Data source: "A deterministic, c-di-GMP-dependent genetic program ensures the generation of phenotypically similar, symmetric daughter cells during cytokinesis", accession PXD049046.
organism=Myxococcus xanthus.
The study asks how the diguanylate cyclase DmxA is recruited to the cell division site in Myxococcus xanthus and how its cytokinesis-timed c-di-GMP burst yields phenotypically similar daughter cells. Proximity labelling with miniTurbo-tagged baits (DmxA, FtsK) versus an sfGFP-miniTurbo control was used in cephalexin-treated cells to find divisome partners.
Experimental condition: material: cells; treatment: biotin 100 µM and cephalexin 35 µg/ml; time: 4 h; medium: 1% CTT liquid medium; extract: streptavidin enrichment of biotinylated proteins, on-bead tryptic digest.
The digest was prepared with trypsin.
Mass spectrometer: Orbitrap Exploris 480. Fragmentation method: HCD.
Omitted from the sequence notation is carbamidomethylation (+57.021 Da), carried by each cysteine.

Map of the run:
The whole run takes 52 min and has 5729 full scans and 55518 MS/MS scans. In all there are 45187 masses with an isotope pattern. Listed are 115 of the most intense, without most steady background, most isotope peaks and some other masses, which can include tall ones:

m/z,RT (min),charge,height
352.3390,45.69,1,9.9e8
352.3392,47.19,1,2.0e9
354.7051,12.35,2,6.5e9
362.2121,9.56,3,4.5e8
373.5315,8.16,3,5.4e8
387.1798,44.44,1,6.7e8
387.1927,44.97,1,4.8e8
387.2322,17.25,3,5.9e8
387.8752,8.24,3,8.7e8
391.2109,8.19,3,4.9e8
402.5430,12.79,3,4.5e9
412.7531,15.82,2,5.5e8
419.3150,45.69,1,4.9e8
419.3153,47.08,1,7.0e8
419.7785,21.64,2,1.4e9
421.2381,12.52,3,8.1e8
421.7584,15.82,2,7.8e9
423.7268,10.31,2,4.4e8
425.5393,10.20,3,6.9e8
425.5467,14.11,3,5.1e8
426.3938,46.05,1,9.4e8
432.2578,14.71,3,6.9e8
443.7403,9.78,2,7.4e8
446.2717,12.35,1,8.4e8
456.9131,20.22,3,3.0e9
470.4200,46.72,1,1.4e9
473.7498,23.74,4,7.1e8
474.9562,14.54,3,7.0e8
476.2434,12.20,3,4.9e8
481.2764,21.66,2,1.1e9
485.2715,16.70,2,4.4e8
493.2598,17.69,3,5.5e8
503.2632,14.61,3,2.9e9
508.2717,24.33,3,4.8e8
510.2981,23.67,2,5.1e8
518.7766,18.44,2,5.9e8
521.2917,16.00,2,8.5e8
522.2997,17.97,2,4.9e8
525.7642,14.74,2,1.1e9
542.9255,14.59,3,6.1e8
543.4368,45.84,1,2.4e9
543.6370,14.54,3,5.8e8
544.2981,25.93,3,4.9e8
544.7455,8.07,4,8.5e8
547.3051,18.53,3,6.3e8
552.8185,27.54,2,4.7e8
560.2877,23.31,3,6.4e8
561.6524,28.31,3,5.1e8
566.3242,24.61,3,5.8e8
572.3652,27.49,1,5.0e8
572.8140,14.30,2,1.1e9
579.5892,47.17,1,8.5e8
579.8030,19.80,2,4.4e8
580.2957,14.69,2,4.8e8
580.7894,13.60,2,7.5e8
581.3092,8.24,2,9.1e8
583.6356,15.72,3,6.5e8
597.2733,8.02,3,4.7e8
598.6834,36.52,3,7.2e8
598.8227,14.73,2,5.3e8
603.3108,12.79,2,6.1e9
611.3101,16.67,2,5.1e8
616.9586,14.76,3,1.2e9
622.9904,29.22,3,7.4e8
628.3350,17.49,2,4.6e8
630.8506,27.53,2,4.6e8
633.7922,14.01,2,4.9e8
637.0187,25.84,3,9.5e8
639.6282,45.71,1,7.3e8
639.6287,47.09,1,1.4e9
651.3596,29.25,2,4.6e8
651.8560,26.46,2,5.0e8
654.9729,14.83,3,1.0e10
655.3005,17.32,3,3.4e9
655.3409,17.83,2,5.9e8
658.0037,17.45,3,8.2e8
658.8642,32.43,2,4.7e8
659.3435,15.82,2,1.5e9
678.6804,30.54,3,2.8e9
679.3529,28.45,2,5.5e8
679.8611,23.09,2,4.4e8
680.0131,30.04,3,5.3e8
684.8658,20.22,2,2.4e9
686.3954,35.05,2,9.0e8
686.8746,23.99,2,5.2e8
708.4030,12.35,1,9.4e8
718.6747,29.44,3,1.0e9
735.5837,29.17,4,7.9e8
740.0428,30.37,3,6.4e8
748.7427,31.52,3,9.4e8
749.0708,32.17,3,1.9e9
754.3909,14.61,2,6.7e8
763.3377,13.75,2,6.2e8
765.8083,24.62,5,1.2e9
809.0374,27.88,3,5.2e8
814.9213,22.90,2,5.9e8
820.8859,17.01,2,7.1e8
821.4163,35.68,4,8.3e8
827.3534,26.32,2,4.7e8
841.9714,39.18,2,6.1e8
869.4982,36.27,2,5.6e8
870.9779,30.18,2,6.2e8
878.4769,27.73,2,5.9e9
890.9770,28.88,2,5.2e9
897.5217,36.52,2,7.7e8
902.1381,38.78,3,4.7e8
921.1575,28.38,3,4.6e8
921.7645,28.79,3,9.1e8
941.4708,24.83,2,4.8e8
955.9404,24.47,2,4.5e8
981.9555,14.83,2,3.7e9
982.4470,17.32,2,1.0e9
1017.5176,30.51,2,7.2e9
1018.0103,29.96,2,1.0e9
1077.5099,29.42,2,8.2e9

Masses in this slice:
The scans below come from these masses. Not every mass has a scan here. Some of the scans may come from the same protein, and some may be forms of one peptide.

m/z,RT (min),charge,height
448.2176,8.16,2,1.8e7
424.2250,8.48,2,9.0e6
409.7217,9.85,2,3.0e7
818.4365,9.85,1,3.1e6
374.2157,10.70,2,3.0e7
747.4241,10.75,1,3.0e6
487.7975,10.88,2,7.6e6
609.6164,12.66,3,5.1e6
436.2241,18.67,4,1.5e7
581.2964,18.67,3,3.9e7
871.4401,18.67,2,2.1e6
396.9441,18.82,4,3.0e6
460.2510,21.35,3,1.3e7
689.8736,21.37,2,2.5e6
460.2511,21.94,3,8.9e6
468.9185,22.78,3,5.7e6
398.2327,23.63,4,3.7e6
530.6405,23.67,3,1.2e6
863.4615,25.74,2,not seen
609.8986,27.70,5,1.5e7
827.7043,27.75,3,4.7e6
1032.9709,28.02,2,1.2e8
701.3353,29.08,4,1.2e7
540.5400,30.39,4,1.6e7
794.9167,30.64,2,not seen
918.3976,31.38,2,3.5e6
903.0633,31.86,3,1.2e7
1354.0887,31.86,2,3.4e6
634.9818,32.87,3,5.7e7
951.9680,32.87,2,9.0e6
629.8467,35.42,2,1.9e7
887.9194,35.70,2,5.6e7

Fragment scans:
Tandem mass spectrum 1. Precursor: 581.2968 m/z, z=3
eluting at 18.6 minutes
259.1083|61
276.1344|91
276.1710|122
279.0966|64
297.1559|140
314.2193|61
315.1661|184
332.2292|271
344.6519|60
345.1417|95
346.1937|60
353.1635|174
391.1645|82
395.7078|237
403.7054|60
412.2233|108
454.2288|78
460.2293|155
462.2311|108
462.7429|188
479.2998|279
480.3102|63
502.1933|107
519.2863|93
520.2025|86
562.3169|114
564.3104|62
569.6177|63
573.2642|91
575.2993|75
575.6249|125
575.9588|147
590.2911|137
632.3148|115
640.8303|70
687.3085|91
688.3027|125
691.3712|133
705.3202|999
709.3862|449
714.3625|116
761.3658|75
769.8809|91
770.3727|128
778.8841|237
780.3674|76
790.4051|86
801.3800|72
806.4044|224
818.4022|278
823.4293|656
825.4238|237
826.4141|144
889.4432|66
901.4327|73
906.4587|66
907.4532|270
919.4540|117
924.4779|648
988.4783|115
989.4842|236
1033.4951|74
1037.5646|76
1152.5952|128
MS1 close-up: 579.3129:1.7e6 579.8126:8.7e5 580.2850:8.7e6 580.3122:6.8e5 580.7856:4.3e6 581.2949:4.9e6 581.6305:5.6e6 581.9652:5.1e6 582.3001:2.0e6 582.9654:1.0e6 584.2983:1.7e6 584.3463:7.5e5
Matched peaks: 332.23 y3, 479.30 y4, 709.39 y6, 823.43 y7, 412.22 y7^2, 924.48 y8, 462.74 y8^2, 1037.56 y9, 519.29 y9^2, 1152.60 y10, 640.83 y11^2, 714.36 y12^2, 778.88 y13^2, 315.17 b3, 462.23 b4, 590.29 b5, 705.32 b6, 353.16 b6^2, 818.40 b7, 919.45 b8, 460.23 b8^2, 1033.50 b9, 769.88 b13^2, 314.22 y3-18, 691.37 y6-18, 346.19 y6-18^2, 806.40 y7-17, 403.71 y7-17^2, 906.46 y8-18, 907.45 y8-17, 454.23 y8-17^2, 632.31 y11-17^2, 770.37 y13-17^2, 297.16 b3-18, 573.26 b5-17, 687.31 b6-18, 688.30 b6-17, 344.65 b6-17^2, 801.38 b7-17, 901.43 b8-18, 761.37 b13-17^2, 790.41 a7, 575.30 p-18^3, 575.62 p-17^3, 276.13 int(FQ), 276.17 int(FK), 345.14 int(TNE), 391.16 int(FQD), 520.20 int(EFQD), 575.96 p-17^3+i
Top hit: GKEFQDITNETFKGK
Est. probability: 0.99
Source protein: Alkyl hydroperoxide reductase C (ahpC, Q1DC07)

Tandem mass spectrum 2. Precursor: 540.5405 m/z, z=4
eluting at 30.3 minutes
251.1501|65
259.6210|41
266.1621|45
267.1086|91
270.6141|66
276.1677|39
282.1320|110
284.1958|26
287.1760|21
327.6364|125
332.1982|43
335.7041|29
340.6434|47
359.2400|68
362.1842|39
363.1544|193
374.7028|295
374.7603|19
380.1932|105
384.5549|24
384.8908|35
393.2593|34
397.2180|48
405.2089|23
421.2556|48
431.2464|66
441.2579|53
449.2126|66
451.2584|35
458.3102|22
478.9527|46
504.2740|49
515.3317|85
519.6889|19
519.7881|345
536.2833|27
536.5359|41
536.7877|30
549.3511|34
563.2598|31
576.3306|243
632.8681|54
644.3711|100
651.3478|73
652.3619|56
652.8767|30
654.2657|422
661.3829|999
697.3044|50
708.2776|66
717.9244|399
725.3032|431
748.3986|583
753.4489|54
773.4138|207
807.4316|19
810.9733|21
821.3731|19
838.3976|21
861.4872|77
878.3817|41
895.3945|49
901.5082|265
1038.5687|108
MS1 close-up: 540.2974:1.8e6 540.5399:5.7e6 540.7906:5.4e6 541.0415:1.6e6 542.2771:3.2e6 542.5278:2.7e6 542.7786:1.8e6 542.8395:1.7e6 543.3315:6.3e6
Matched peaks: 359.24 y3, 458.31 y4, 515.33 y5, 644.37 y6, 773.41 y7, 901.51 y8, 451.26 y8^2, 1038.57 y9, 519.79 y9^2, 576.33 y10^2, 384.55 y10^3, 632.87 y11^2, 661.38 y12^2, 441.26 y12^3, 717.92 y13^2, 478.95 y13^3, 753.45 y14^2, 267.11 b2, 380.19 b3, 270.61 b4^2, 654.27 b5, 327.64 b5^2, 725.30 b6, 363.15 b6^2, 362.18 b3-18, 708.28 b6-17, 878.38 b8-17, 697.30 a6, 536.28 p-17^4, 251.15 int(LH), 266.16 int(HK), 284.20 int(LGI), 421.26 int(GILH), 536.54 p-17^4+i, 536.79 p-17^4+2i
Top hit: HELCNALGILHKEEGVALR
Est. probability: 0.99
Source protein: Alkyl hydroperoxide reductase C (ahpC, Q1DC07)

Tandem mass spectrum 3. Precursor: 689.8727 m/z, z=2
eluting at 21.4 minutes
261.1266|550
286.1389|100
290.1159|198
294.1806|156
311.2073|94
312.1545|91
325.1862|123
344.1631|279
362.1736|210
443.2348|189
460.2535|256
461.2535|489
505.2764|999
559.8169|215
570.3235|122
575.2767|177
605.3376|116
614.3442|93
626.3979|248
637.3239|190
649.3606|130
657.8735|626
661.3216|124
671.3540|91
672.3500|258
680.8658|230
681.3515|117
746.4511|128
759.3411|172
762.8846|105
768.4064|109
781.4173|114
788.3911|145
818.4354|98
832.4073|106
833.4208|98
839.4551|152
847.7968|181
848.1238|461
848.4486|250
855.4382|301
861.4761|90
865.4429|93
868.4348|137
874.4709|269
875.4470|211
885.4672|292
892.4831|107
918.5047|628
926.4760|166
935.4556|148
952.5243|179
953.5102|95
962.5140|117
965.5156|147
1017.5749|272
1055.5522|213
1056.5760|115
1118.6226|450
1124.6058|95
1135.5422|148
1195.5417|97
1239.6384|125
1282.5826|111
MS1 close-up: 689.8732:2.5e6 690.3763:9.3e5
Matched peaks: 294.18 y2, 505.28 y4, 746.45 y6, 861.48 y7, 918.50 y8, 1017.57 y9, 1118.62 y10, 559.82 y10^2, 261.13 b2, 362.17 b3, 874.47 b8, 344.16 b3-18, 443.23 b4-18, 953.51 b9-18, 657.87 p-64^2, 680.87 p-18^2, 325.19 int(IPN)
Top hit: M[+15.9949]LTVGDKIPNFK
Est. probability: 0.99
Source protein: Alkyl hydroperoxide reductase C (ahpC, Q1DC07)

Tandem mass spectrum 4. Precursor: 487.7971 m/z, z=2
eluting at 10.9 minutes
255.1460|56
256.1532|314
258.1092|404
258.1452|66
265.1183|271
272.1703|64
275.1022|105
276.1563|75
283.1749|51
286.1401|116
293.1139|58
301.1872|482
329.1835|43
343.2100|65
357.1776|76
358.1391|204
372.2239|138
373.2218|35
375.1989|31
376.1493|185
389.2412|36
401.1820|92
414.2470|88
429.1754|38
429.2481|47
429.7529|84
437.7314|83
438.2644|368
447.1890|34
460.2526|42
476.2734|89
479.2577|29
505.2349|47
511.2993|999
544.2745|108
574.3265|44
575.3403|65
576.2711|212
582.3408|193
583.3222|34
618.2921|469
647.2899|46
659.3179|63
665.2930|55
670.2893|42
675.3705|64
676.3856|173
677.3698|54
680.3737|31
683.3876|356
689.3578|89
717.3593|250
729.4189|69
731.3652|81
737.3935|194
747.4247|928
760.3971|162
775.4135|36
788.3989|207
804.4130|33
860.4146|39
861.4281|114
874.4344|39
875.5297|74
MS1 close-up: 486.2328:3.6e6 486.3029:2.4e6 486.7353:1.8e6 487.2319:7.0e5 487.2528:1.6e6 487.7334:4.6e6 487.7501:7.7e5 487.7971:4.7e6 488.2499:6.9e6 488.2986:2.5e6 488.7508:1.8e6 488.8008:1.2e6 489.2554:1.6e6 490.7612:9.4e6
Matched peaks: 276.16 y2, 389.24 y3, 476.27 y4, 575.34 y5, 676.39 y6, 747.42 y7, 875.53 y8, 438.26 y8^2, 258.15 y2-18, 729.42 y7-18, 429.75 y8-17^2
Top hit: VKATVSLEK
Est. probability: 0.99
Source protein: Alkyl hydroperoxide reductase C (ahpC, Q1DC07)
Likely interfering peptide: DAAVMDAPGK (2+, m/z 487.73): 258.11 b3, 301.19 y3, 357.18 b4, 372.22 y4, 618.29 y6, 717.36 y7, 788.40 y8

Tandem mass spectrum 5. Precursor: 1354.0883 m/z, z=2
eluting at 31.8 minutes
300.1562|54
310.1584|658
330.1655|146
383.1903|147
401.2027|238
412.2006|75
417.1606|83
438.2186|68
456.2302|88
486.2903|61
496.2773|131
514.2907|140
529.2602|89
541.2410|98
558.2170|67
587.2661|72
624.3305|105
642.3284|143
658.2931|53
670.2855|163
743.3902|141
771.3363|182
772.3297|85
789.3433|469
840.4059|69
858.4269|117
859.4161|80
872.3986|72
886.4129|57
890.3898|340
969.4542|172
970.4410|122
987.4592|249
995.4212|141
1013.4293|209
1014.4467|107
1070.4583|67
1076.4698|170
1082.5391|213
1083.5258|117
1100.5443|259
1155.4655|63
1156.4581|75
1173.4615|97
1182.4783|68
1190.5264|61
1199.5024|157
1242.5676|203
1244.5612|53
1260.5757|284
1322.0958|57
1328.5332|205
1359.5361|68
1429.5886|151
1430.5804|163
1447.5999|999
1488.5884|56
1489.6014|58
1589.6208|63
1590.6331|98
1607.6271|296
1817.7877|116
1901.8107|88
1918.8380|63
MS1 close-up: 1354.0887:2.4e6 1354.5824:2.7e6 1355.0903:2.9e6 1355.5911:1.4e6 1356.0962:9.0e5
Matched peaks: 789.34 y5, 890.39 y6, 1076.47 y7, 1190.53 y8, 1447.60 y10, 1607.63 y11, 330.17 b3, 401.20 b4, 514.29 b5, 743.39 b7, 858.43 b8, 987.46 b9, 1100.54 b10, 1260.58 b11, 1817.79 b15, 1918.84 b16, 417.16 y4-18, 771.34 y5-18, 1429.59 y10-18, 1430.58 y10-17, 1589.62 y11-18, 383.19 b4-18, 496.28 b5-18, 624.33 b6-18, 840.41 b8-18, 969.45 b9-18, 970.44 b9-17, 1082.54 b10-18, 1083.53 b10-17, 1242.57 b11-18, 1901.81 b16-17, 486.29 a5, 300.16 int(LDA), 412.20 int(K[+226.0776]G), 438.22 int(TK[+226.0776]-18), 456.23 int(TK[+226.0776]), 541.24 int(K[+226.0776]GE), 670.29 int(K[+226.0776]GEE), 1013.43 int(PCNWTK[+226.0776]), 1590.63 y11-18+i
Top hit: TLDALQTDELCPCNWTK[+226.0776]GEET
Est. probability: 0.90
Source protein: Alkyl hydroperoxide reductase C (ahpC, Q1DC07)

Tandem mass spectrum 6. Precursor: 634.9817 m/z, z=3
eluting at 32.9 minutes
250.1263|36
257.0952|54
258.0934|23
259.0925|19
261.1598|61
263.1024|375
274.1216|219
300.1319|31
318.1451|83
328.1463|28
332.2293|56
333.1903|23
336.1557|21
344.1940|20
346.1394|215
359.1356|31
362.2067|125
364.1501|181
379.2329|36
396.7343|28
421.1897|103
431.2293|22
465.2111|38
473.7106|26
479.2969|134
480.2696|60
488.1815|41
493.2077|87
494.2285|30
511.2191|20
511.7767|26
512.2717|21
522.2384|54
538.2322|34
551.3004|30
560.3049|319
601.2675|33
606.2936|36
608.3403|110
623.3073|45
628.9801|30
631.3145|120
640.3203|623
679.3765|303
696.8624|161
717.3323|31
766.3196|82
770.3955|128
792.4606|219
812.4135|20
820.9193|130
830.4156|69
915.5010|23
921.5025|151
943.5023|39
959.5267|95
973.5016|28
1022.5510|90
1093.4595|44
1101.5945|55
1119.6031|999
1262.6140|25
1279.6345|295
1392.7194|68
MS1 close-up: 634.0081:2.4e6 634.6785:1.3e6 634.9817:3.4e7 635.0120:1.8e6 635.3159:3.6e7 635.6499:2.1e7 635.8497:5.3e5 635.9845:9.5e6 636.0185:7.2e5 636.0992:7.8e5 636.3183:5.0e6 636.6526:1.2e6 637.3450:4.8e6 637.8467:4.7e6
Matched peaks: 332.23 y3, 479.30 y4, 608.34 y5, 679.38 y6, 792.46 y7, 396.73 y7^2, 921.50 y8, 1022.55 y9, 511.78 y9^2, 1119.60 y10, 560.30 y10^2, 1279.63 y11, 640.32 y11^2, 1392.72 y12, 696.86 y12^2, 770.40 y13^2, 820.92 y14^2, 263.10 b2, 364.15 b3, 511.22 b4, 1101.59 y10-18, 551.30 y10-18^2, 1262.61 y11-17, 631.31 y11-18^2, 812.41 y14-17^2, 346.14 b3-18, 493.21 b4-18, 606.29 b5-18, 766.32 b6-18, 1093.46 b9-18, 336.16 a3, 628.98 p-18^3, 261.16 int(FI), 274.12 int(IC), 333.19 int(FGK), 344.19 int(TFI-18), 359.14 int(CPT), 362.21 int(TFI), 421.19 int(FIC), 488.18 int(CPTE), 512.27 int(PTEIA), 522.24 int(TFIC)
Top hit: DFTFICPTEIAEFGKK
Est. probability: 0.99
Source protein: Alkyl hydroperoxide reductase C (ahpC, Q1DC07)
Likely interfering peptide: RYGPADGLIPGEAAVFLR (3+, m/z 634.68): 717.33 b7, 830.42 b8, 943.50 b9, 959.53 y9

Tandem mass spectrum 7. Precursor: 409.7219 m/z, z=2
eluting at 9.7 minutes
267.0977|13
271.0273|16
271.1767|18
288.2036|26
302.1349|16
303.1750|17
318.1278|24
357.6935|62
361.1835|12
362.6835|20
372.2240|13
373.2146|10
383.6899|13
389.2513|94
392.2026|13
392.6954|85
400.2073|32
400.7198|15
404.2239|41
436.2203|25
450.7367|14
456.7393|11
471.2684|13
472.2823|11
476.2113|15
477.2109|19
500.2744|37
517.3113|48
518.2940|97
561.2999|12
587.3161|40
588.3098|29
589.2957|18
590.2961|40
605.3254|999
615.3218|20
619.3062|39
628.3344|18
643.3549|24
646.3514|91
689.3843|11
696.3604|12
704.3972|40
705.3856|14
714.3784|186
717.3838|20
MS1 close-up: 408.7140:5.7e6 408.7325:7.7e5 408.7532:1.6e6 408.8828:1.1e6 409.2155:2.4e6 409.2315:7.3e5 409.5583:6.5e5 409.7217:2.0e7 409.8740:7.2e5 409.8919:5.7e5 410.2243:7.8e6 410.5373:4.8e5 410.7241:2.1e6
Matched peaks: 288.20 y2, 389.25 y3, 518.29 y4, 605.33 y5, 704.40 y6, 271.18 y2-17, 372.22 y3-17, 587.32 y5-18, 400.72 p-18^2, 318.13 int(SET)
Top hit: NVSETIR
Est. probability: 0.98
Source protein: Alkyl hydroperoxide reductase C (ahpC, Q1DC07)
Likely interfering peptide: TAELTGAR (2+, m/z 409.72): 302.13 b3, 404.22 y4, 517.31 y5, 646.35 y6

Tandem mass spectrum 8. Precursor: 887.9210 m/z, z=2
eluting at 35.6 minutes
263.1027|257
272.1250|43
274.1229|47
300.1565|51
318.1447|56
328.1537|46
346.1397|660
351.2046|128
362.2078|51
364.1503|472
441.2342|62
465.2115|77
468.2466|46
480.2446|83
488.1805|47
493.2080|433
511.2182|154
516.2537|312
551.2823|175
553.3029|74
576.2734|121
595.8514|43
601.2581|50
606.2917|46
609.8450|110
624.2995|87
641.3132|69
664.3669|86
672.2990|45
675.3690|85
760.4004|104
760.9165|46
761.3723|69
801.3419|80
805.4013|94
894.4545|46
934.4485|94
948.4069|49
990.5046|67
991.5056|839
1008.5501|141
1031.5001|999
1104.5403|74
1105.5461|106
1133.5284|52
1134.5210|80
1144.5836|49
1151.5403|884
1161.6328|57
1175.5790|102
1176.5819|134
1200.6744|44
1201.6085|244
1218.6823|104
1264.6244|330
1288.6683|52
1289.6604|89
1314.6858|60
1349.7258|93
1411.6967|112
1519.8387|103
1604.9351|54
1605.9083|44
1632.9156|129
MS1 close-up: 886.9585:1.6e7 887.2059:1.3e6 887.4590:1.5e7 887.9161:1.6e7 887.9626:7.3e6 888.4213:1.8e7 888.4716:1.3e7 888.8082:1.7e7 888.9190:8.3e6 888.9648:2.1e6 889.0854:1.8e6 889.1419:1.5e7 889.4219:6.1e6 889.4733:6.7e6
Against scan 6, the neutral mass is about 128.10 Da lighter. Shared peaks include scan 6's b2, b3 and b4. Moved by the same mass: scan 6's y4 to 351.20 (y3 here), y5 to 480.24 (y4 here), y6 to 551.28 (y5 here), y7 to 664.37 (y6 here), y9 to 894.45 (y8 here).
Matched peaks: 351.20 y3, 480.24 y4, 551.28 y5, 664.37 y6, 894.45 y8, 991.51 y9, 1151.54 y10, 576.27 y10^2, 1264.62 y11, 1411.70 y12, 263.10 b2, 364.15 b3, 511.22 b4, 624.30 b5, 1133.53 y10-18, 1134.52 y10-17, 346.14 b3-18, 493.21 b4-18, 606.29 b5-18, 274.12 int(IC), 362.21 int(TFI), 441.23 int(PTEI), 488.18 int(CPTE), 641.31 int(PTEIAE)
Top hit: DFTFICPTEIAEFGK
Est. probability: 0.99
Source protein: Alkyl hydroperoxide reductase C (ahpC, Q1DC07)
Likely interfering peptide: EAAAGLERPLPLMLGLPEETELSAR (3+, m/z 888.47): 272.13 b3, 805.40 y7, 934.45 y8, 1008.55 b10, 1031.50 y9, 1144.58 y10, 1201.61 y11, 1218.68 b12, 1314.69 y12, 1349.73 b13, 1519.84 b15, 1632.92 b16

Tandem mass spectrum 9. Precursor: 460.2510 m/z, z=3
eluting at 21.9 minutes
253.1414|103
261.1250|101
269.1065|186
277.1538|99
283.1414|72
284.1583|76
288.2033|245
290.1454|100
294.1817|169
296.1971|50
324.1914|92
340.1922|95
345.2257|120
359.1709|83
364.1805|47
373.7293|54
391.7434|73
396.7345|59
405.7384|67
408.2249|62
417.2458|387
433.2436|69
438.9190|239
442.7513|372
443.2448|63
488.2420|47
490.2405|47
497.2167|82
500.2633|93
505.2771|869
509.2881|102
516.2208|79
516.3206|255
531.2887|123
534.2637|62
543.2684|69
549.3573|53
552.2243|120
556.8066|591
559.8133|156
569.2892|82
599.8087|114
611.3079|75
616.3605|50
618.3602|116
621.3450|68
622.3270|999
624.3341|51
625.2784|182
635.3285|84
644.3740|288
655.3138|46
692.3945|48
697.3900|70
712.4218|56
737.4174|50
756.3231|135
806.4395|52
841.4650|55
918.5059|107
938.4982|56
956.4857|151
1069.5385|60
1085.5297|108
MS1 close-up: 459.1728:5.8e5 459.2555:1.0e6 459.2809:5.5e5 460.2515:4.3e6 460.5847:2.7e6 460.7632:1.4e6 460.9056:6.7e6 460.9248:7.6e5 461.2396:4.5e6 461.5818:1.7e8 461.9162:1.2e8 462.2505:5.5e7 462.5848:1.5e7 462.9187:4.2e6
The same neutral mass as scan 3, at another charge and at about the same time. Recurring here: that scan's b2, y2, y4, y8 and y10^2.
Matched peaks: 294.18 y2, 408.22 y3, 505.28 y4, 253.14 y4^2, 618.36 y5, 373.73 y6^2, 918.51 y8, 509.29 y9^2, 559.81 y10^2, 616.36 y11^2, 261.13 b2, 277.15 y2-17, 488.24 y4-17, 569.29 b6-64, 697.39 b7-64, 438.92 p-64^3, 359.17 int(PNF)
Top hit: M[+15.9949]LTVGDKIPNFK
Est. probability: 0.99
Source protein: Alkyl hydroperoxide reductase C (ahpC, Q1DC07)

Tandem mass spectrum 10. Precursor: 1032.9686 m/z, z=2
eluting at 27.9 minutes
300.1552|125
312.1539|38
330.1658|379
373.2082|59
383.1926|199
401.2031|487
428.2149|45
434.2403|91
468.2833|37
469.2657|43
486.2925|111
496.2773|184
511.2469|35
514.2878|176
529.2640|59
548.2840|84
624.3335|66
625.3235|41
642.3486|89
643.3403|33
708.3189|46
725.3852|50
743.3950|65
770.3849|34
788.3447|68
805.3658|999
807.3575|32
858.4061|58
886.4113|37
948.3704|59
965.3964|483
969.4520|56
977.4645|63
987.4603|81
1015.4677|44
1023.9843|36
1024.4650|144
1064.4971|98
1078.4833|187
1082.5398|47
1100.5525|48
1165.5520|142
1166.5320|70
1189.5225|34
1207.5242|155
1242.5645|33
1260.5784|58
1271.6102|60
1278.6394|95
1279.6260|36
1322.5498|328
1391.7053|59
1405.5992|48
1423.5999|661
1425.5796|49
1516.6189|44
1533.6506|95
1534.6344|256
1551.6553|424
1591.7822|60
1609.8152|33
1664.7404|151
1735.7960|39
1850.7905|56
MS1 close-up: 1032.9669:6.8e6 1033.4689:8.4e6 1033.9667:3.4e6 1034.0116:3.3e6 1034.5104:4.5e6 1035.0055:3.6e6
Compared with scan 5, the neutral mass is about 642.24 Da lighter. Recurring here: scan 5's b3, b4, b5, b7, b9, b10 and b11. Shifted by that mass: that scan's y7 to 434.24 (y3 here), y8 to 548.28 (y4 here), y10 to 805.37 (y6 here), y11 to 965.40 (y7 here).
Matched peaks: 434.24 y3, 548.28 y4, 708.32 y5, 805.37 y6, 965.40 y7, 1078.48 y8, 1207.52 y9, 1322.55 y10, 1423.60 y11, 1551.66 y12, 1664.74 y13, 1850.79 y15, 330.17 b3, 401.20 b4, 514.29 b5, 642.35 b6, 743.40 b7, 987.46 b9, 1100.55 b10, 1260.58 b11, 788.34 y6-17, 948.37 y7-17, 1189.52 y9-18, 1405.60 y11-18, 1533.65 y12-18, 1534.63 y12-17, 312.15 b3-18, 383.19 b4-18, 496.28 b5-18, 624.33 b6-18, 625.32 b6-17, 725.39 b7-18, 969.45 b9-18, 1082.54 b10-18, 1242.56 b11-18, 373.21 a4, 486.29 a5, 1024.47 p-17^2, 300.16 int(LDA), 428.21 int(DALQ)
Top hit: TLDALQTDELCPCNWTK
Est. probability: 0.99
Source protein: Alkyl hydroperoxide reductase C (ahpC, Q1DC07)

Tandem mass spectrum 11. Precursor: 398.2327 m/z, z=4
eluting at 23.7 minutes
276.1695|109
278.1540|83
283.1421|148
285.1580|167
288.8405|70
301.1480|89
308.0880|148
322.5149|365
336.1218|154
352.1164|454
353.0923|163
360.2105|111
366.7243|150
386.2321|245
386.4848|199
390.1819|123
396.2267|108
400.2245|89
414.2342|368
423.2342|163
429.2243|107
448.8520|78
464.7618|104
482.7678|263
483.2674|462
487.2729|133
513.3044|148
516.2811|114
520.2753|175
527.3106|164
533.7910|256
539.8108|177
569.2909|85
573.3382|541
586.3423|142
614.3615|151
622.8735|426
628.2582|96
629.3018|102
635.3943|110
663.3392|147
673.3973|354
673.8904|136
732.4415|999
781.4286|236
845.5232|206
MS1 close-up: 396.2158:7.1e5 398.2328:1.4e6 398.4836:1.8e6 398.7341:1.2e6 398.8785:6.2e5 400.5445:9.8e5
Matched peaks: 635.39 y5, 732.44 y6, 366.72 y6^2, 845.52 y7, 573.34 y10^2, 622.87 y11^2, 673.40 y12^2, 614.36 y11-17^2, 414.23 int(GDKI)
Top hit: MLTVGDKIPNFKVK
Est. probability: 0.90
Source protein: Alkyl hydroperoxide reductase C (ahpC, Q1DC07)

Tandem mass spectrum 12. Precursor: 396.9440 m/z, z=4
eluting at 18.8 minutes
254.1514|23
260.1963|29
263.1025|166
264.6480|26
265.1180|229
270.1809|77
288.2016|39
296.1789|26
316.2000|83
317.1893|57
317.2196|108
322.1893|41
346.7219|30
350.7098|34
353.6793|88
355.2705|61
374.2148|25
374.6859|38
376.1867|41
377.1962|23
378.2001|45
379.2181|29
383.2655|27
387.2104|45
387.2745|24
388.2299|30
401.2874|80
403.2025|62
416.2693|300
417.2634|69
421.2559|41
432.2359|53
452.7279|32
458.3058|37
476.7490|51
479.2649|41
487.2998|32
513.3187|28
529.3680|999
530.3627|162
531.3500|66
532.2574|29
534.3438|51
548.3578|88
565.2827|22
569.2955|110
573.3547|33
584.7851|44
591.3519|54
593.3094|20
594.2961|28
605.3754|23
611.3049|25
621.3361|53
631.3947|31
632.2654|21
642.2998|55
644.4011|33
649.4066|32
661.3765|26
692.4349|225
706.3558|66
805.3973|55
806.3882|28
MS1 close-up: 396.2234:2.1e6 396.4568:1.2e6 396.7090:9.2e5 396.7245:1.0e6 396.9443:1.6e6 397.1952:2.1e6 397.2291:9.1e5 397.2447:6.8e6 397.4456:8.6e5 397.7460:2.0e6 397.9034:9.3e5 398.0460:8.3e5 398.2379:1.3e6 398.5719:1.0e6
Matched peaks: 432.24 y3, 569.30 y4, 706.36 y5, 353.68 y5^2, 476.75 y7^2, 584.79 y9^2, 642.30 y10^2
Top hit: LSTDSEFVHHAWR
Est. probability: 0.90
Source protein: Alkyl hydroperoxide reductase C (ahpC, Q1DC07)

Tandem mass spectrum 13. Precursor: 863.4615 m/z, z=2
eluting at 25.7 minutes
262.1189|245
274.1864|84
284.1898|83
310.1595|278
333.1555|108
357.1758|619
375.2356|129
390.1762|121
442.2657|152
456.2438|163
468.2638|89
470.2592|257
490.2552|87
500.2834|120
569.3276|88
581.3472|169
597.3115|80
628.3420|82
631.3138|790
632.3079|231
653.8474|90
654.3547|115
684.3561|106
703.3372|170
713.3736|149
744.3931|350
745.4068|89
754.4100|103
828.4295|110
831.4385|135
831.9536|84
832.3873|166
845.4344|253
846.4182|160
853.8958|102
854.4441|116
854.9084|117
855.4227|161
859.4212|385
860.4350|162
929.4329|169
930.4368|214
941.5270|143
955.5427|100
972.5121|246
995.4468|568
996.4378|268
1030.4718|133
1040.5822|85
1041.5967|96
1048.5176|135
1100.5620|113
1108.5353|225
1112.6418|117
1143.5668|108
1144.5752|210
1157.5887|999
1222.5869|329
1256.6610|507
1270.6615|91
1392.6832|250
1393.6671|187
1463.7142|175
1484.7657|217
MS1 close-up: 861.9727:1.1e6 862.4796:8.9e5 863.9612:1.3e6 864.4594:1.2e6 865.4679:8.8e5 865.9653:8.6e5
Matched peaks: 631.31 y7, 744.39 y8, 859.42 y9, 972.51 y10, 1100.56 y11, 1157.59 y12, 1256.66 y13, 1484.77 y15, 357.18 b3, 470.26 b4, 569.33 b5, 754.41 b7, 442.27 a4, 854.44 p-18^2, 456.24 int(QDIV)
Top hit: IQDIVGQIDIPTSGGGR
Est. probability: 0.99
Source protein: Type II secretion system protein GspD (BHS09_12045, A0AAE6FYF9)

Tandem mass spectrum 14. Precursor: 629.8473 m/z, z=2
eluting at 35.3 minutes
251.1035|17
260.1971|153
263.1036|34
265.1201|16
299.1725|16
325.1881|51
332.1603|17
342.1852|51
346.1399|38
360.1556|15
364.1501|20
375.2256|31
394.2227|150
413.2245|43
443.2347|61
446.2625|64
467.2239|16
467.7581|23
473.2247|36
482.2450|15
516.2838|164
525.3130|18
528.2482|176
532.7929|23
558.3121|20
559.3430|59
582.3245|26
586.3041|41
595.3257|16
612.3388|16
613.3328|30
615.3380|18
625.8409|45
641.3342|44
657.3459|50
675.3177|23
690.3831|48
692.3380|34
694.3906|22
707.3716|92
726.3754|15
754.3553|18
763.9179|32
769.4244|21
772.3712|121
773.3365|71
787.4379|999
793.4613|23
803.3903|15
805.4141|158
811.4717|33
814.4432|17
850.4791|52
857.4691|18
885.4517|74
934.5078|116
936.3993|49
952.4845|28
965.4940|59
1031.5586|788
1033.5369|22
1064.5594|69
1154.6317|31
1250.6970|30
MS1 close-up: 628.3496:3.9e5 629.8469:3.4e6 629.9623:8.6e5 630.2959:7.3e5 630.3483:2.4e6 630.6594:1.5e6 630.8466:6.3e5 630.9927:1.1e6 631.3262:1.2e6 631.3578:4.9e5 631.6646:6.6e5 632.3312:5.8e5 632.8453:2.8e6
Matched peaks: 260.20 y2, 375.23 y3, 446.26 y4, 559.34 y5, 690.38 y6, 787.44 y7, 394.22 y7^2, 934.51 y8, 467.76 y8^2, 1031.56 y9, 516.28 y9^2, 325.19 b3, 769.42 y7-18, 342.19 int(PML), 413.22 int(PMLA), 473.22 int(PFPM), 528.25 int(PMLAD), 586.30 int(PFPML), 641.33 int(PMLADL), 657.35 int(PFPMLA)
Top hit: NLPFPMLADLK
Est. probability: 0.50
Runners-up: NLPFPMLADIK - 0.50
The I/L forms fit the peaks equally well.
Source protein: Alkyl hydroperoxide reductase C (ahpC, Q1DC07)
Likely interfering peptide: DFTLYSVVDGVVKYER (3+, m/z 630.66): 263.10 b2, 364.15 b3, 467.22 y3, 694.39 y5, 793.46 y6, 850.48 y7

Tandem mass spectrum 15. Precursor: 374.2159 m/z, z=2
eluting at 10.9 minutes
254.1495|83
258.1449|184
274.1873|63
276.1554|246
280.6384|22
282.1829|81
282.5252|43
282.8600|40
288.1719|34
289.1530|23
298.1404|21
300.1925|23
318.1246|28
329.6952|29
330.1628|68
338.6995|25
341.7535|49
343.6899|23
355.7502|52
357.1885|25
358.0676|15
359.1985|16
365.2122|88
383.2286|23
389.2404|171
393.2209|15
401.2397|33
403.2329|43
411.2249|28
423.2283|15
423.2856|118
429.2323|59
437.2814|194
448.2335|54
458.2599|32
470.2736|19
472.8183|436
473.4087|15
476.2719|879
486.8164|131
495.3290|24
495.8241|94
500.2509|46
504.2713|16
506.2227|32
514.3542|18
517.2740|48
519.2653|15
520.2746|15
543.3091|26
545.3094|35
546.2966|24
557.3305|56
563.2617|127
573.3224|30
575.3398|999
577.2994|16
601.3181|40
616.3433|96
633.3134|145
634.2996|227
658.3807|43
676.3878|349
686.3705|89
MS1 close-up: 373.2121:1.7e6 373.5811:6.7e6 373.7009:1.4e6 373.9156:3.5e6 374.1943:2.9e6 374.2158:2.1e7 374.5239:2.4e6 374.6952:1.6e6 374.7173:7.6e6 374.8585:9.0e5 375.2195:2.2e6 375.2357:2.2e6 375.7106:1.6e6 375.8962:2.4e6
Relative to scan 4, this peptide measures about 227.16 Da lighter. The peaks in common include scan 4's y2, y3, y4, y5 and y6.
Matched peaks: 276.16 y2, 389.24 y3, 476.27 y4, 575.34 y5, 288.17 y5^2, 676.39 y6, 338.70 y6^2, 359.20 b4, 601.32 b6, 258.14 y2-18, 458.26 y4-18, 557.33 y5-18, 658.38 y6-18, 329.70 y6-18^2, 254.15 b3-18, 573.32 a6, 365.21 p-18^2, 282.18 int(VSL-18), 300.19 int(VSL), 401.24 int(TVSL), 429.23 int(VSLE)
Top hit: ATVSLEK
Est. probability: 0.99
Source protein: Alkyl hydroperoxide reductase C (ahpC, Q1DC07)

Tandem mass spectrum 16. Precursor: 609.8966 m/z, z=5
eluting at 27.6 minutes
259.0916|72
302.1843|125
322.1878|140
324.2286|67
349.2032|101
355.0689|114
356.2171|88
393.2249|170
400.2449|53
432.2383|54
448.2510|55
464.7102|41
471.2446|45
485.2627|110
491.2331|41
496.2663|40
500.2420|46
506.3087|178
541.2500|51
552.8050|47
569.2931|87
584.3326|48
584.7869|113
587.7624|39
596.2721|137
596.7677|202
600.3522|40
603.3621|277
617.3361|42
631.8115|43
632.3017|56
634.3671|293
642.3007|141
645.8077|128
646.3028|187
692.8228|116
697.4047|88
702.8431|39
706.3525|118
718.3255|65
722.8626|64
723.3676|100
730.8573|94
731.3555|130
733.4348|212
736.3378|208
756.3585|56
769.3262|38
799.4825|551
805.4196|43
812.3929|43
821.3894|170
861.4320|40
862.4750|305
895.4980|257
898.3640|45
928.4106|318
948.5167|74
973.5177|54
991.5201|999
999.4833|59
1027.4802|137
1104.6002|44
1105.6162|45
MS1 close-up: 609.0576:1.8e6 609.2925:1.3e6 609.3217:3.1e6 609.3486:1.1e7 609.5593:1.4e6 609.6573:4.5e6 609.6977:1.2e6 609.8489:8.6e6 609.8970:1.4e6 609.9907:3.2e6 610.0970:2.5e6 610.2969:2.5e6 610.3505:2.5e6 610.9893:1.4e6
Against scan 12, this peptide measures about 1460.70 Da heavier. Shared peaks include that scan's y3, y4, y5, y9^2 and y10^2.
Matched peaks: 432.24 y3, 569.29 y4, 706.35 y5, 805.42 y6, 584.79 y9^2, 642.30 y10^2, 692.82 y11^2, 736.34 y12^2, 491.23 y12^3, 821.39 y14^2, 723.37 y19^3, 596.77 b10^2, 646.30 b11^2, 702.84 b12^2, 731.36 b13^2, 812.39 y14-18^2, 587.76 b10-18^2
Top hit: N[+0.9840]KDFTDRDAQVLGLSTDSEFVHHAWR
Est. probability: 0.55
Runners-up: NKDFTDRDAQVLGLSTDSEFVHHAWR selected as M+1 - 0.35
The extra dalton could be deamidation or an isotope peak.
Source protein: Alkyl hydroperoxide reductase C (ahpC, Q1DC07)

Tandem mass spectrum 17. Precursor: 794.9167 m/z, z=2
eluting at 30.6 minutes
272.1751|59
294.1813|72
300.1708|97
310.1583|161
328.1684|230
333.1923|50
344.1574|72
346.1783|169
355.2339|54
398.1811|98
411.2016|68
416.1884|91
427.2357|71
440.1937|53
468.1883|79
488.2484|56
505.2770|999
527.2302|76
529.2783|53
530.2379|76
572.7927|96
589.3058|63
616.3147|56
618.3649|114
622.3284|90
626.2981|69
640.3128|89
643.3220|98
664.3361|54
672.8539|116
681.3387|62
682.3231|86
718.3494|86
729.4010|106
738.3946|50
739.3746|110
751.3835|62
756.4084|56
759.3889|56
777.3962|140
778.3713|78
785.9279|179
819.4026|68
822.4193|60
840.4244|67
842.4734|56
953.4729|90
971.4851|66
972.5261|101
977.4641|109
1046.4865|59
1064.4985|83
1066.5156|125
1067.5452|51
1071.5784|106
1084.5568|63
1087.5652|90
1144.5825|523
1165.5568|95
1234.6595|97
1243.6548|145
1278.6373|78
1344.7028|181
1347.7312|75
Relative to scan 11, this peptide measures about 1.08 Da lighter. Shifted by that mass, divided by the ion's charge: that scan's y10^2 to 572.79 (y8^2 here), y11^2 to 622.33 (y9^2 here), y12^2 to 672.85 (y10^2 here).
Matched peaks: 294.18 y2, 505.28 y4, 618.36 y5, 972.53 y6, 1087.57 y7, 1144.58 y8, 572.79 y8^2, 1243.65 y9, 622.33 y9^2, 1344.70 y10, 672.85 y10^2, 729.40 y11^2, 346.18 b3, 971.49 b7, 1084.56 b8, 488.25 y4-17, 664.34 y10-17^2, 328.17 b3-18, 427.24 b4-18, 953.47 b7-18, 1067.55 b8-17, 1278.64 b10-17, 527.23 int(GDK[+226.0776]), 626.30 int(VGDK[+226.0776]), 640.31 int(GDK[+226.0776]I)
Top hit: MLTVGDK[+226.0776]IPNFK
Est. probability: 0.85
Runners-up: something else - 0.15
Source protein: Alkyl hydroperoxide reductase C (ahpC, Q1DC07)

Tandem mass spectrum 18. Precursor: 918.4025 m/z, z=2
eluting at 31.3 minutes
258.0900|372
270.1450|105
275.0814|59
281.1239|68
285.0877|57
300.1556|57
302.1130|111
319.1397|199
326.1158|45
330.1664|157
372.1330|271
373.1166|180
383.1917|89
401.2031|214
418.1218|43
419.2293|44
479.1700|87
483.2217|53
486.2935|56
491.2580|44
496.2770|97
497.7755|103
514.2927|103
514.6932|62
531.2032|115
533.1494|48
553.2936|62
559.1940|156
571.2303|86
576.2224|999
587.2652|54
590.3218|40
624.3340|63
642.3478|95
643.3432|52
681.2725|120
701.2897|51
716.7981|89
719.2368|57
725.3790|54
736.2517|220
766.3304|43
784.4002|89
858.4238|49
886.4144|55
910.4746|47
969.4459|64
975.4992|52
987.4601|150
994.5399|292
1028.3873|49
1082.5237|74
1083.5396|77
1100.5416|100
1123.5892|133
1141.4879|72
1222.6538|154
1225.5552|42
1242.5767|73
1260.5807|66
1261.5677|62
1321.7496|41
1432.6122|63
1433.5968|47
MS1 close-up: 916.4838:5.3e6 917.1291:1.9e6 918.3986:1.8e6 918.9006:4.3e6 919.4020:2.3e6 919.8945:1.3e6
Compared with scan 10, the neutral mass is about 229.13 Da lighter. Shared peaks include that scan's b3, b4, b5, b6, b9, b10 and b11. Moved by the same mass: that scan's y6 to 576.22 (y4 here), y7 to 736.25 (y5 here).
Matched peaks: 319.14 y2, 479.17 y3, 576.22 y4, 736.25 y5, 330.17 b3, 401.20 b4, 514.29 b5, 642.35 b6, 858.42 b8, 987.46 b9, 1100.54 b10, 1260.58 b11, 302.11 y2-17, 559.19 y4-17, 719.24 y5-17, 383.19 b4-18, 496.28 b5-18, 624.33 b6-18, 725.38 b7-18, 969.45 b9-18, 1082.52 b10-18, 1242.58 b11-18, 486.29 a5, 258.09 int(CP), 275.08 int(CN), 300.16 int(LDA), 372.13 int(PCN), 418.12 int(CPC), 531.20 int(LCPC)
Top hit: TLDALQTDELCPCNW
Est. probability: 0.99
Source protein: Alkyl hydroperoxide reductase C (ahpC, Q1DC07)

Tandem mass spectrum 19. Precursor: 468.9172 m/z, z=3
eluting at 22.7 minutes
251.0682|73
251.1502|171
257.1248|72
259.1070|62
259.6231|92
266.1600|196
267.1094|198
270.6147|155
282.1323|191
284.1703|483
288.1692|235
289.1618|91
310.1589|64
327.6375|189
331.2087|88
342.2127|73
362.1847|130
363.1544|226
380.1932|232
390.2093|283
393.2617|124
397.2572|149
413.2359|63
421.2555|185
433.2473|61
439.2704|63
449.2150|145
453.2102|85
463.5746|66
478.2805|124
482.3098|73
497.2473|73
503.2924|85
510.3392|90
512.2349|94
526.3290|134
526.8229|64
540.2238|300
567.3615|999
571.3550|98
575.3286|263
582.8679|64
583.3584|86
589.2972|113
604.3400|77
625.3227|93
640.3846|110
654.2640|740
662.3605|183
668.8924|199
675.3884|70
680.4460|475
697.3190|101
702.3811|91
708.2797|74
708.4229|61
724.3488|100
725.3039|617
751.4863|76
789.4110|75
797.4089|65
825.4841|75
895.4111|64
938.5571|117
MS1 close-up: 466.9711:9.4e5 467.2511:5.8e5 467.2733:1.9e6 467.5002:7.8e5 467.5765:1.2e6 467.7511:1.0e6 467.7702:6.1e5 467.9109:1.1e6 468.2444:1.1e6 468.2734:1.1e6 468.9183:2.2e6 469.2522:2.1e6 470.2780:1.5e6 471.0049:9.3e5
Against scan 2, this peptide measures about 754.40 Da lighter. Recurring here: that scan's b2, b3, b4^2, b5, b5^2, b6 and b6^2. Moved by the same mass: that scan's y9 to 284.17 (y2 here).
Matched peaks: 284.17 y2, 397.26 y3, 510.34 y4, 567.36 y5, 680.45 y6, 751.49 y7, 267.11 b2, 380.19 b3, 540.22 b4, 270.61 b4^2, 654.26 b5, 327.64 b5^2, 725.30 b6, 363.15 b6^2, 895.41 b8, 266.16 y2-18, 362.18 b3-18, 708.28 b6-17, 251.15 int(LH), 421.26 int(GILH)
Top hit: HELCNALGILHK
Est. probability: 0.99
Source protein: Alkyl hydroperoxide reductase C (ahpC, Q1DC07)

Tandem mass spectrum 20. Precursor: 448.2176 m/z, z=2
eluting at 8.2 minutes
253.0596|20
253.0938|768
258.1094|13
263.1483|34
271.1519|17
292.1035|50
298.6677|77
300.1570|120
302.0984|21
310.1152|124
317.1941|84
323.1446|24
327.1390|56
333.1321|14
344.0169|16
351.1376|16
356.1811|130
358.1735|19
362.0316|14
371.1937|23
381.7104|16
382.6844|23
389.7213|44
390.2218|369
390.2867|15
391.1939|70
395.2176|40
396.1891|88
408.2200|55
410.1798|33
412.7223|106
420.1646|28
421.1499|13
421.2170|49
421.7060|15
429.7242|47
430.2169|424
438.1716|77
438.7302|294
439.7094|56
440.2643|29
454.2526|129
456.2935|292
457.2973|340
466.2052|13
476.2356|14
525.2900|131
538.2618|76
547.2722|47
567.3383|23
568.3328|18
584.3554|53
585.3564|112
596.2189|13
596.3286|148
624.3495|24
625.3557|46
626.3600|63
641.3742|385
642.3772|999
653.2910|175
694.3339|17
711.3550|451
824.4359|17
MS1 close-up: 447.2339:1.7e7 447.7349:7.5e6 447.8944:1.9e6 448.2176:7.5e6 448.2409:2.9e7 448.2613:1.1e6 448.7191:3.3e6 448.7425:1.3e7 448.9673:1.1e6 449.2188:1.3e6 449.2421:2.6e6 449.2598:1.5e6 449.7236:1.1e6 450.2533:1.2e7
Matched peaks: 391.19 y3, 538.26 y4, 653.29 y5, 358.17 b3, 382.68 y6-17^2, 439.71 p-17^2
Top hit: NKDFTDR
Est. probability: 0.90
Source protein: Alkyl hydroperoxide reductase C (ahpC, Q1DC07)
Likely interfering peptide: DHGQPLAR (2+, m/z 447.23): 253.09 b2, 310.12 b3, 438.17 b4, 456.29 y4, 584.36 y5, 641.37 y6

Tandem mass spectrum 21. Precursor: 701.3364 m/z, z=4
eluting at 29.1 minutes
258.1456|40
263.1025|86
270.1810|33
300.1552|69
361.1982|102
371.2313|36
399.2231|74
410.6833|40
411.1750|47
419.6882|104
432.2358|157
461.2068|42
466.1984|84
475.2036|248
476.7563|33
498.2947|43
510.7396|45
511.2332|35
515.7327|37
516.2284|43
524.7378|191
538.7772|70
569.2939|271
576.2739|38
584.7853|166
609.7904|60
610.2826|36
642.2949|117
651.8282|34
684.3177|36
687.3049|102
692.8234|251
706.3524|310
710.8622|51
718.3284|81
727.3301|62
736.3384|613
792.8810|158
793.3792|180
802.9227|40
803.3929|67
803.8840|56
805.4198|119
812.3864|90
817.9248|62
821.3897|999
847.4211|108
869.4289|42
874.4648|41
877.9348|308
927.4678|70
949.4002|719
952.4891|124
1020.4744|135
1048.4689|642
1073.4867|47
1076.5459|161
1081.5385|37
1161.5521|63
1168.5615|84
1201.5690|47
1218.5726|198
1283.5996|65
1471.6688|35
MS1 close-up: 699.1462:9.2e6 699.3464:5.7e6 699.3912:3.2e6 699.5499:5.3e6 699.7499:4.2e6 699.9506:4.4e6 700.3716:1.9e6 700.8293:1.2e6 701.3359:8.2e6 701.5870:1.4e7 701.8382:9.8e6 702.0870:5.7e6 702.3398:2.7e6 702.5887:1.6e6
Compared with scan 12, the neutral mass is about 1217.57 Da heavier. Recurring here: scan 12's y3, y4, y5, y9^2 and y10^2.
Matched peaks: 361.20 y2, 432.24 y3, 569.29 y4, 706.35 y5, 805.42 y6, 952.49 y7, 1081.54 y8, 1168.56 y9, 584.79 y9^2, 1283.60 y10, 642.29 y10^2, 692.82 y11^2, 1471.67 y12, 736.34 y12^2, 792.88 y13^2, 821.39 y14^2, 877.93 y15^2, 927.47 y16^2, 847.42 y22^3, 263.10 b2, 411.18 b7^2, 949.40 b8, 475.20 b8^2, 1048.47 b9, 524.74 b9^2, 1161.55 b10, 1218.57 b11, 609.79 b11^2, 576.27 y9-17^2, 727.33 y12-18^2, 812.39 y14-18^2, 466.20 b8-18^2, 515.73 b9-18^2, 516.23 b9-17^2, 1020.47 a9, 258.15 int(GLS), 270.18 int(VLG), 371.23 int(LGLS), 793.38 y13^2+i
Top hit: DFTDRDAQVLGLSTDSEFVHHAWR
Est. probability: 0.99
Source protein: Alkyl hydroperoxide reductase C (ahpC, Q1DC07)

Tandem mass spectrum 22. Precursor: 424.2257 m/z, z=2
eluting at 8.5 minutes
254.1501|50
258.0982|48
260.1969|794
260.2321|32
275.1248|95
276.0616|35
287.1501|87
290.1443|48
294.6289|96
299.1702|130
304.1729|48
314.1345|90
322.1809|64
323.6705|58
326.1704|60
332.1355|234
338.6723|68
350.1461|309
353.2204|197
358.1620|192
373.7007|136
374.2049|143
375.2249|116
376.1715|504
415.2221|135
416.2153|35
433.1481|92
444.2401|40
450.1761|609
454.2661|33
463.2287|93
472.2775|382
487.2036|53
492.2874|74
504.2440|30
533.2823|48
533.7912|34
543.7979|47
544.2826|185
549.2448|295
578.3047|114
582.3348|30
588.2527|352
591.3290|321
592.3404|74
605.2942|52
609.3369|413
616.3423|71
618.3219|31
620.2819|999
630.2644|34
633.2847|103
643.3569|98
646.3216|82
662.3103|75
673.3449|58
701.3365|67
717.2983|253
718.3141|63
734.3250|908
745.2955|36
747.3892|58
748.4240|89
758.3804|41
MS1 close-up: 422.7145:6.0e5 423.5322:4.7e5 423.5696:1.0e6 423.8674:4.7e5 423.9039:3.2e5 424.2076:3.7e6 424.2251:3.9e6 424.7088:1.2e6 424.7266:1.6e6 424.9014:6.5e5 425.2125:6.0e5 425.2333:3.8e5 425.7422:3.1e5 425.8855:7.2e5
Matched peaks: 260.20 y2, 375.22 y3, 472.28 y4, 609.34 y5, 373.70 y6^2, 376.17 b3, 588.25 b5, 294.63 b5^2, 701.34 b6, 454.27 y4-18, 591.33 y5-18, 358.16 b3-18, 673.34 a6, 415.22 p-18^2, 326.17 int(PDL), 350.15 int(HPD), 463.23 int(HPDL), 487.20 int(HHPD)
Top hit: THHPDLK
Est. probability: 0.99
Source protein: Alkyl hydroperoxide reductase C (ahpC, Q1DC07)
Likely interfering peptide: INAVCDR (2+, m/z 424.21): 290.14 y2, 299.17 b3, 450.18 y3, 549.24 y4, 620.28 y5, 734.33 y6

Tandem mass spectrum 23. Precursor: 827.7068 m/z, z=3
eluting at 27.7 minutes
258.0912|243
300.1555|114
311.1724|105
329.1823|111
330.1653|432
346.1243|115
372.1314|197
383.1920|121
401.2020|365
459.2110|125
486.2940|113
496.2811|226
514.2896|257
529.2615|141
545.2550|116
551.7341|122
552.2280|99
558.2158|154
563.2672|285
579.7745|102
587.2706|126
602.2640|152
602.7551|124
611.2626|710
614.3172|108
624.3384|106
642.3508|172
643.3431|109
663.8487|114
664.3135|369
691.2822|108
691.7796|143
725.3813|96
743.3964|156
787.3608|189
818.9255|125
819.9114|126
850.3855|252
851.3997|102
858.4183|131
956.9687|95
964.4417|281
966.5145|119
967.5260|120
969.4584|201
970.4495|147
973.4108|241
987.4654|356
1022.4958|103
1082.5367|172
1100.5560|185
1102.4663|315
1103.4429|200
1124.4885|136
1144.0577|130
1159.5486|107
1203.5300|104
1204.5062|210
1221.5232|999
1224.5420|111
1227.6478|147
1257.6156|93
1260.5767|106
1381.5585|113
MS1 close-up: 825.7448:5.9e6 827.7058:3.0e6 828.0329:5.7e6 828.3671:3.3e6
Relative to scan 5, the neutral mass is about 226.06 Da lighter. Shared peaks include scan 5's b3, b4, b5, b7, b8, b9, b10 and b11. Shifted by that mass: scan 5's y5 to 563.27, y6 to 664.31, y8 to 964.44, y10 to 1221.52, y11 to 1381.56.
Matched peaks: 563.27 y5, 664.31 y6, 850.39 y7, 964.44 y8, 1124.49 y9, 1221.52 y10, 611.26 y10^2, 1381.56 y11, 691.28 y11^2, 330.17 b3, 401.20 b4, 514.29 b5, 642.35 b6, 743.40 b7, 858.42 b8, 987.47 b9, 1100.56 b10, 1260.58 b11, 545.26 y5-18, 1203.53 y10-18, 1204.51 y10-17, 602.26 y10-18^2, 602.76 y10-17^2, 383.19 b4-18, 496.28 b5-18, 624.34 b6-18, 725.38 b7-18, 969.46 b9-18, 970.45 b9-17, 1082.54 b10-18, 486.29 a5, 258.09 int(CP), 300.16 int(LDA), 346.12 int(TDE), 372.13 int(PCN), 459.21 int(TDEL), 558.22 int(PCNW), 787.36 int(PCNWTK), 691.78 y11^2+i
Top hit: TLDALQTDELCPCNWTKGEET
Est. probability: 0.90
Source protein: Alkyl hydroperoxide reductase C (ahpC, Q1DC07)

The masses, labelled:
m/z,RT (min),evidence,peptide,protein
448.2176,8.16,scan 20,NKDFTDR,ahpC
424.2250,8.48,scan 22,THHPDLK,ahpC
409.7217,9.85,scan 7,NVSETIR,ahpC
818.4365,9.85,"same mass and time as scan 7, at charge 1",NVSETIR,ahpC
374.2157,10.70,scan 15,ATVSLEK,ahpC
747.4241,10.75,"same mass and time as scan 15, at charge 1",ATVSLEK,ahpC
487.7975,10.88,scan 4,VKATVSLEK,ahpC
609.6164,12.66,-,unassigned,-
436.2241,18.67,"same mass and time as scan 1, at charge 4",GKEFQDITNETFKGK,ahpC
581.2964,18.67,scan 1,GKEFQDITNETFKGK,ahpC
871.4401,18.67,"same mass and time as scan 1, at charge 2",GKEFQDITNETFKGK,ahpC
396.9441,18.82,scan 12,LSTDSEFVHHAWR,ahpC
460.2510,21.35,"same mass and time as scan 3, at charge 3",M[+15.9949]LTVGDKIPNFK,ahpC
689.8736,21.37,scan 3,M[+15.9949]LTVGDKIPNFK,ahpC
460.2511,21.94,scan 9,M[+15.9949]LTVGDKIPNFK,ahpC
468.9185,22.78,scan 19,HELCNALGILHK,ahpC
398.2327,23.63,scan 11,MLTVGDKIPNFKVK,ahpC
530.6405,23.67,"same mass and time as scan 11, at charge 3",MLTVGDKIPNFKVK,ahpC
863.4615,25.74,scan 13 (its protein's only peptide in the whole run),IQDIVGQIDIPTSGGGR,Type II secretion system protein GspD (A0AAE6FYF9) (rests on one peptide)
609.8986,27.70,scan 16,N[+0.9840]KDFTDRDAQVLGLSTDSEFVHHAWR (uncertain),ahpC
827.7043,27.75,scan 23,TLDALQTDELCPCNWTKGEET,ahpC
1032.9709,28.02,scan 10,TLDALQTDELCPCNWTK,ahpC
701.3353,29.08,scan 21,DFTDRDAQVLGLSTDSEFVHHAWR,ahpC
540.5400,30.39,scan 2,HELCNALGILHKEEGVALR,ahpC
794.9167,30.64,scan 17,MLTVGDK[+226.0776]IPNFK,ahpC
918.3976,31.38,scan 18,TLDALQTDELCPCNW,ahpC
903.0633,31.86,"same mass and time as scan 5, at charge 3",TLDALQTDELCPCNWTK[+226.0776]GEET,ahpC
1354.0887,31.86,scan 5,TLDALQTDELCPCNWTK[+226.0776]GEET,ahpC
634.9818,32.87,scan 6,DFTFICPTEIAEFGKK,ahpC
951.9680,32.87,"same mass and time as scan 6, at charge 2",DFTFICPTEIAEFGKK,ahpC
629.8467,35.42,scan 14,NLPFPMLADLK (I or L uncertain),ahpC
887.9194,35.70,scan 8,DFTFICPTEIAEFGK,ahpC

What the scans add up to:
- Scans 1, 2, 3, 4, 5, 6, 7, 8, 9, 10, 11, 12, 14, 15, 16, 17, 18, 19, 20, 21, 22 and 23: 19 peptides of Alkyl hydroperoxide reductase C (ahpC, Q1DC07). These scans cover residues 1-36, 46-124 and 148-175 of its 184 residues.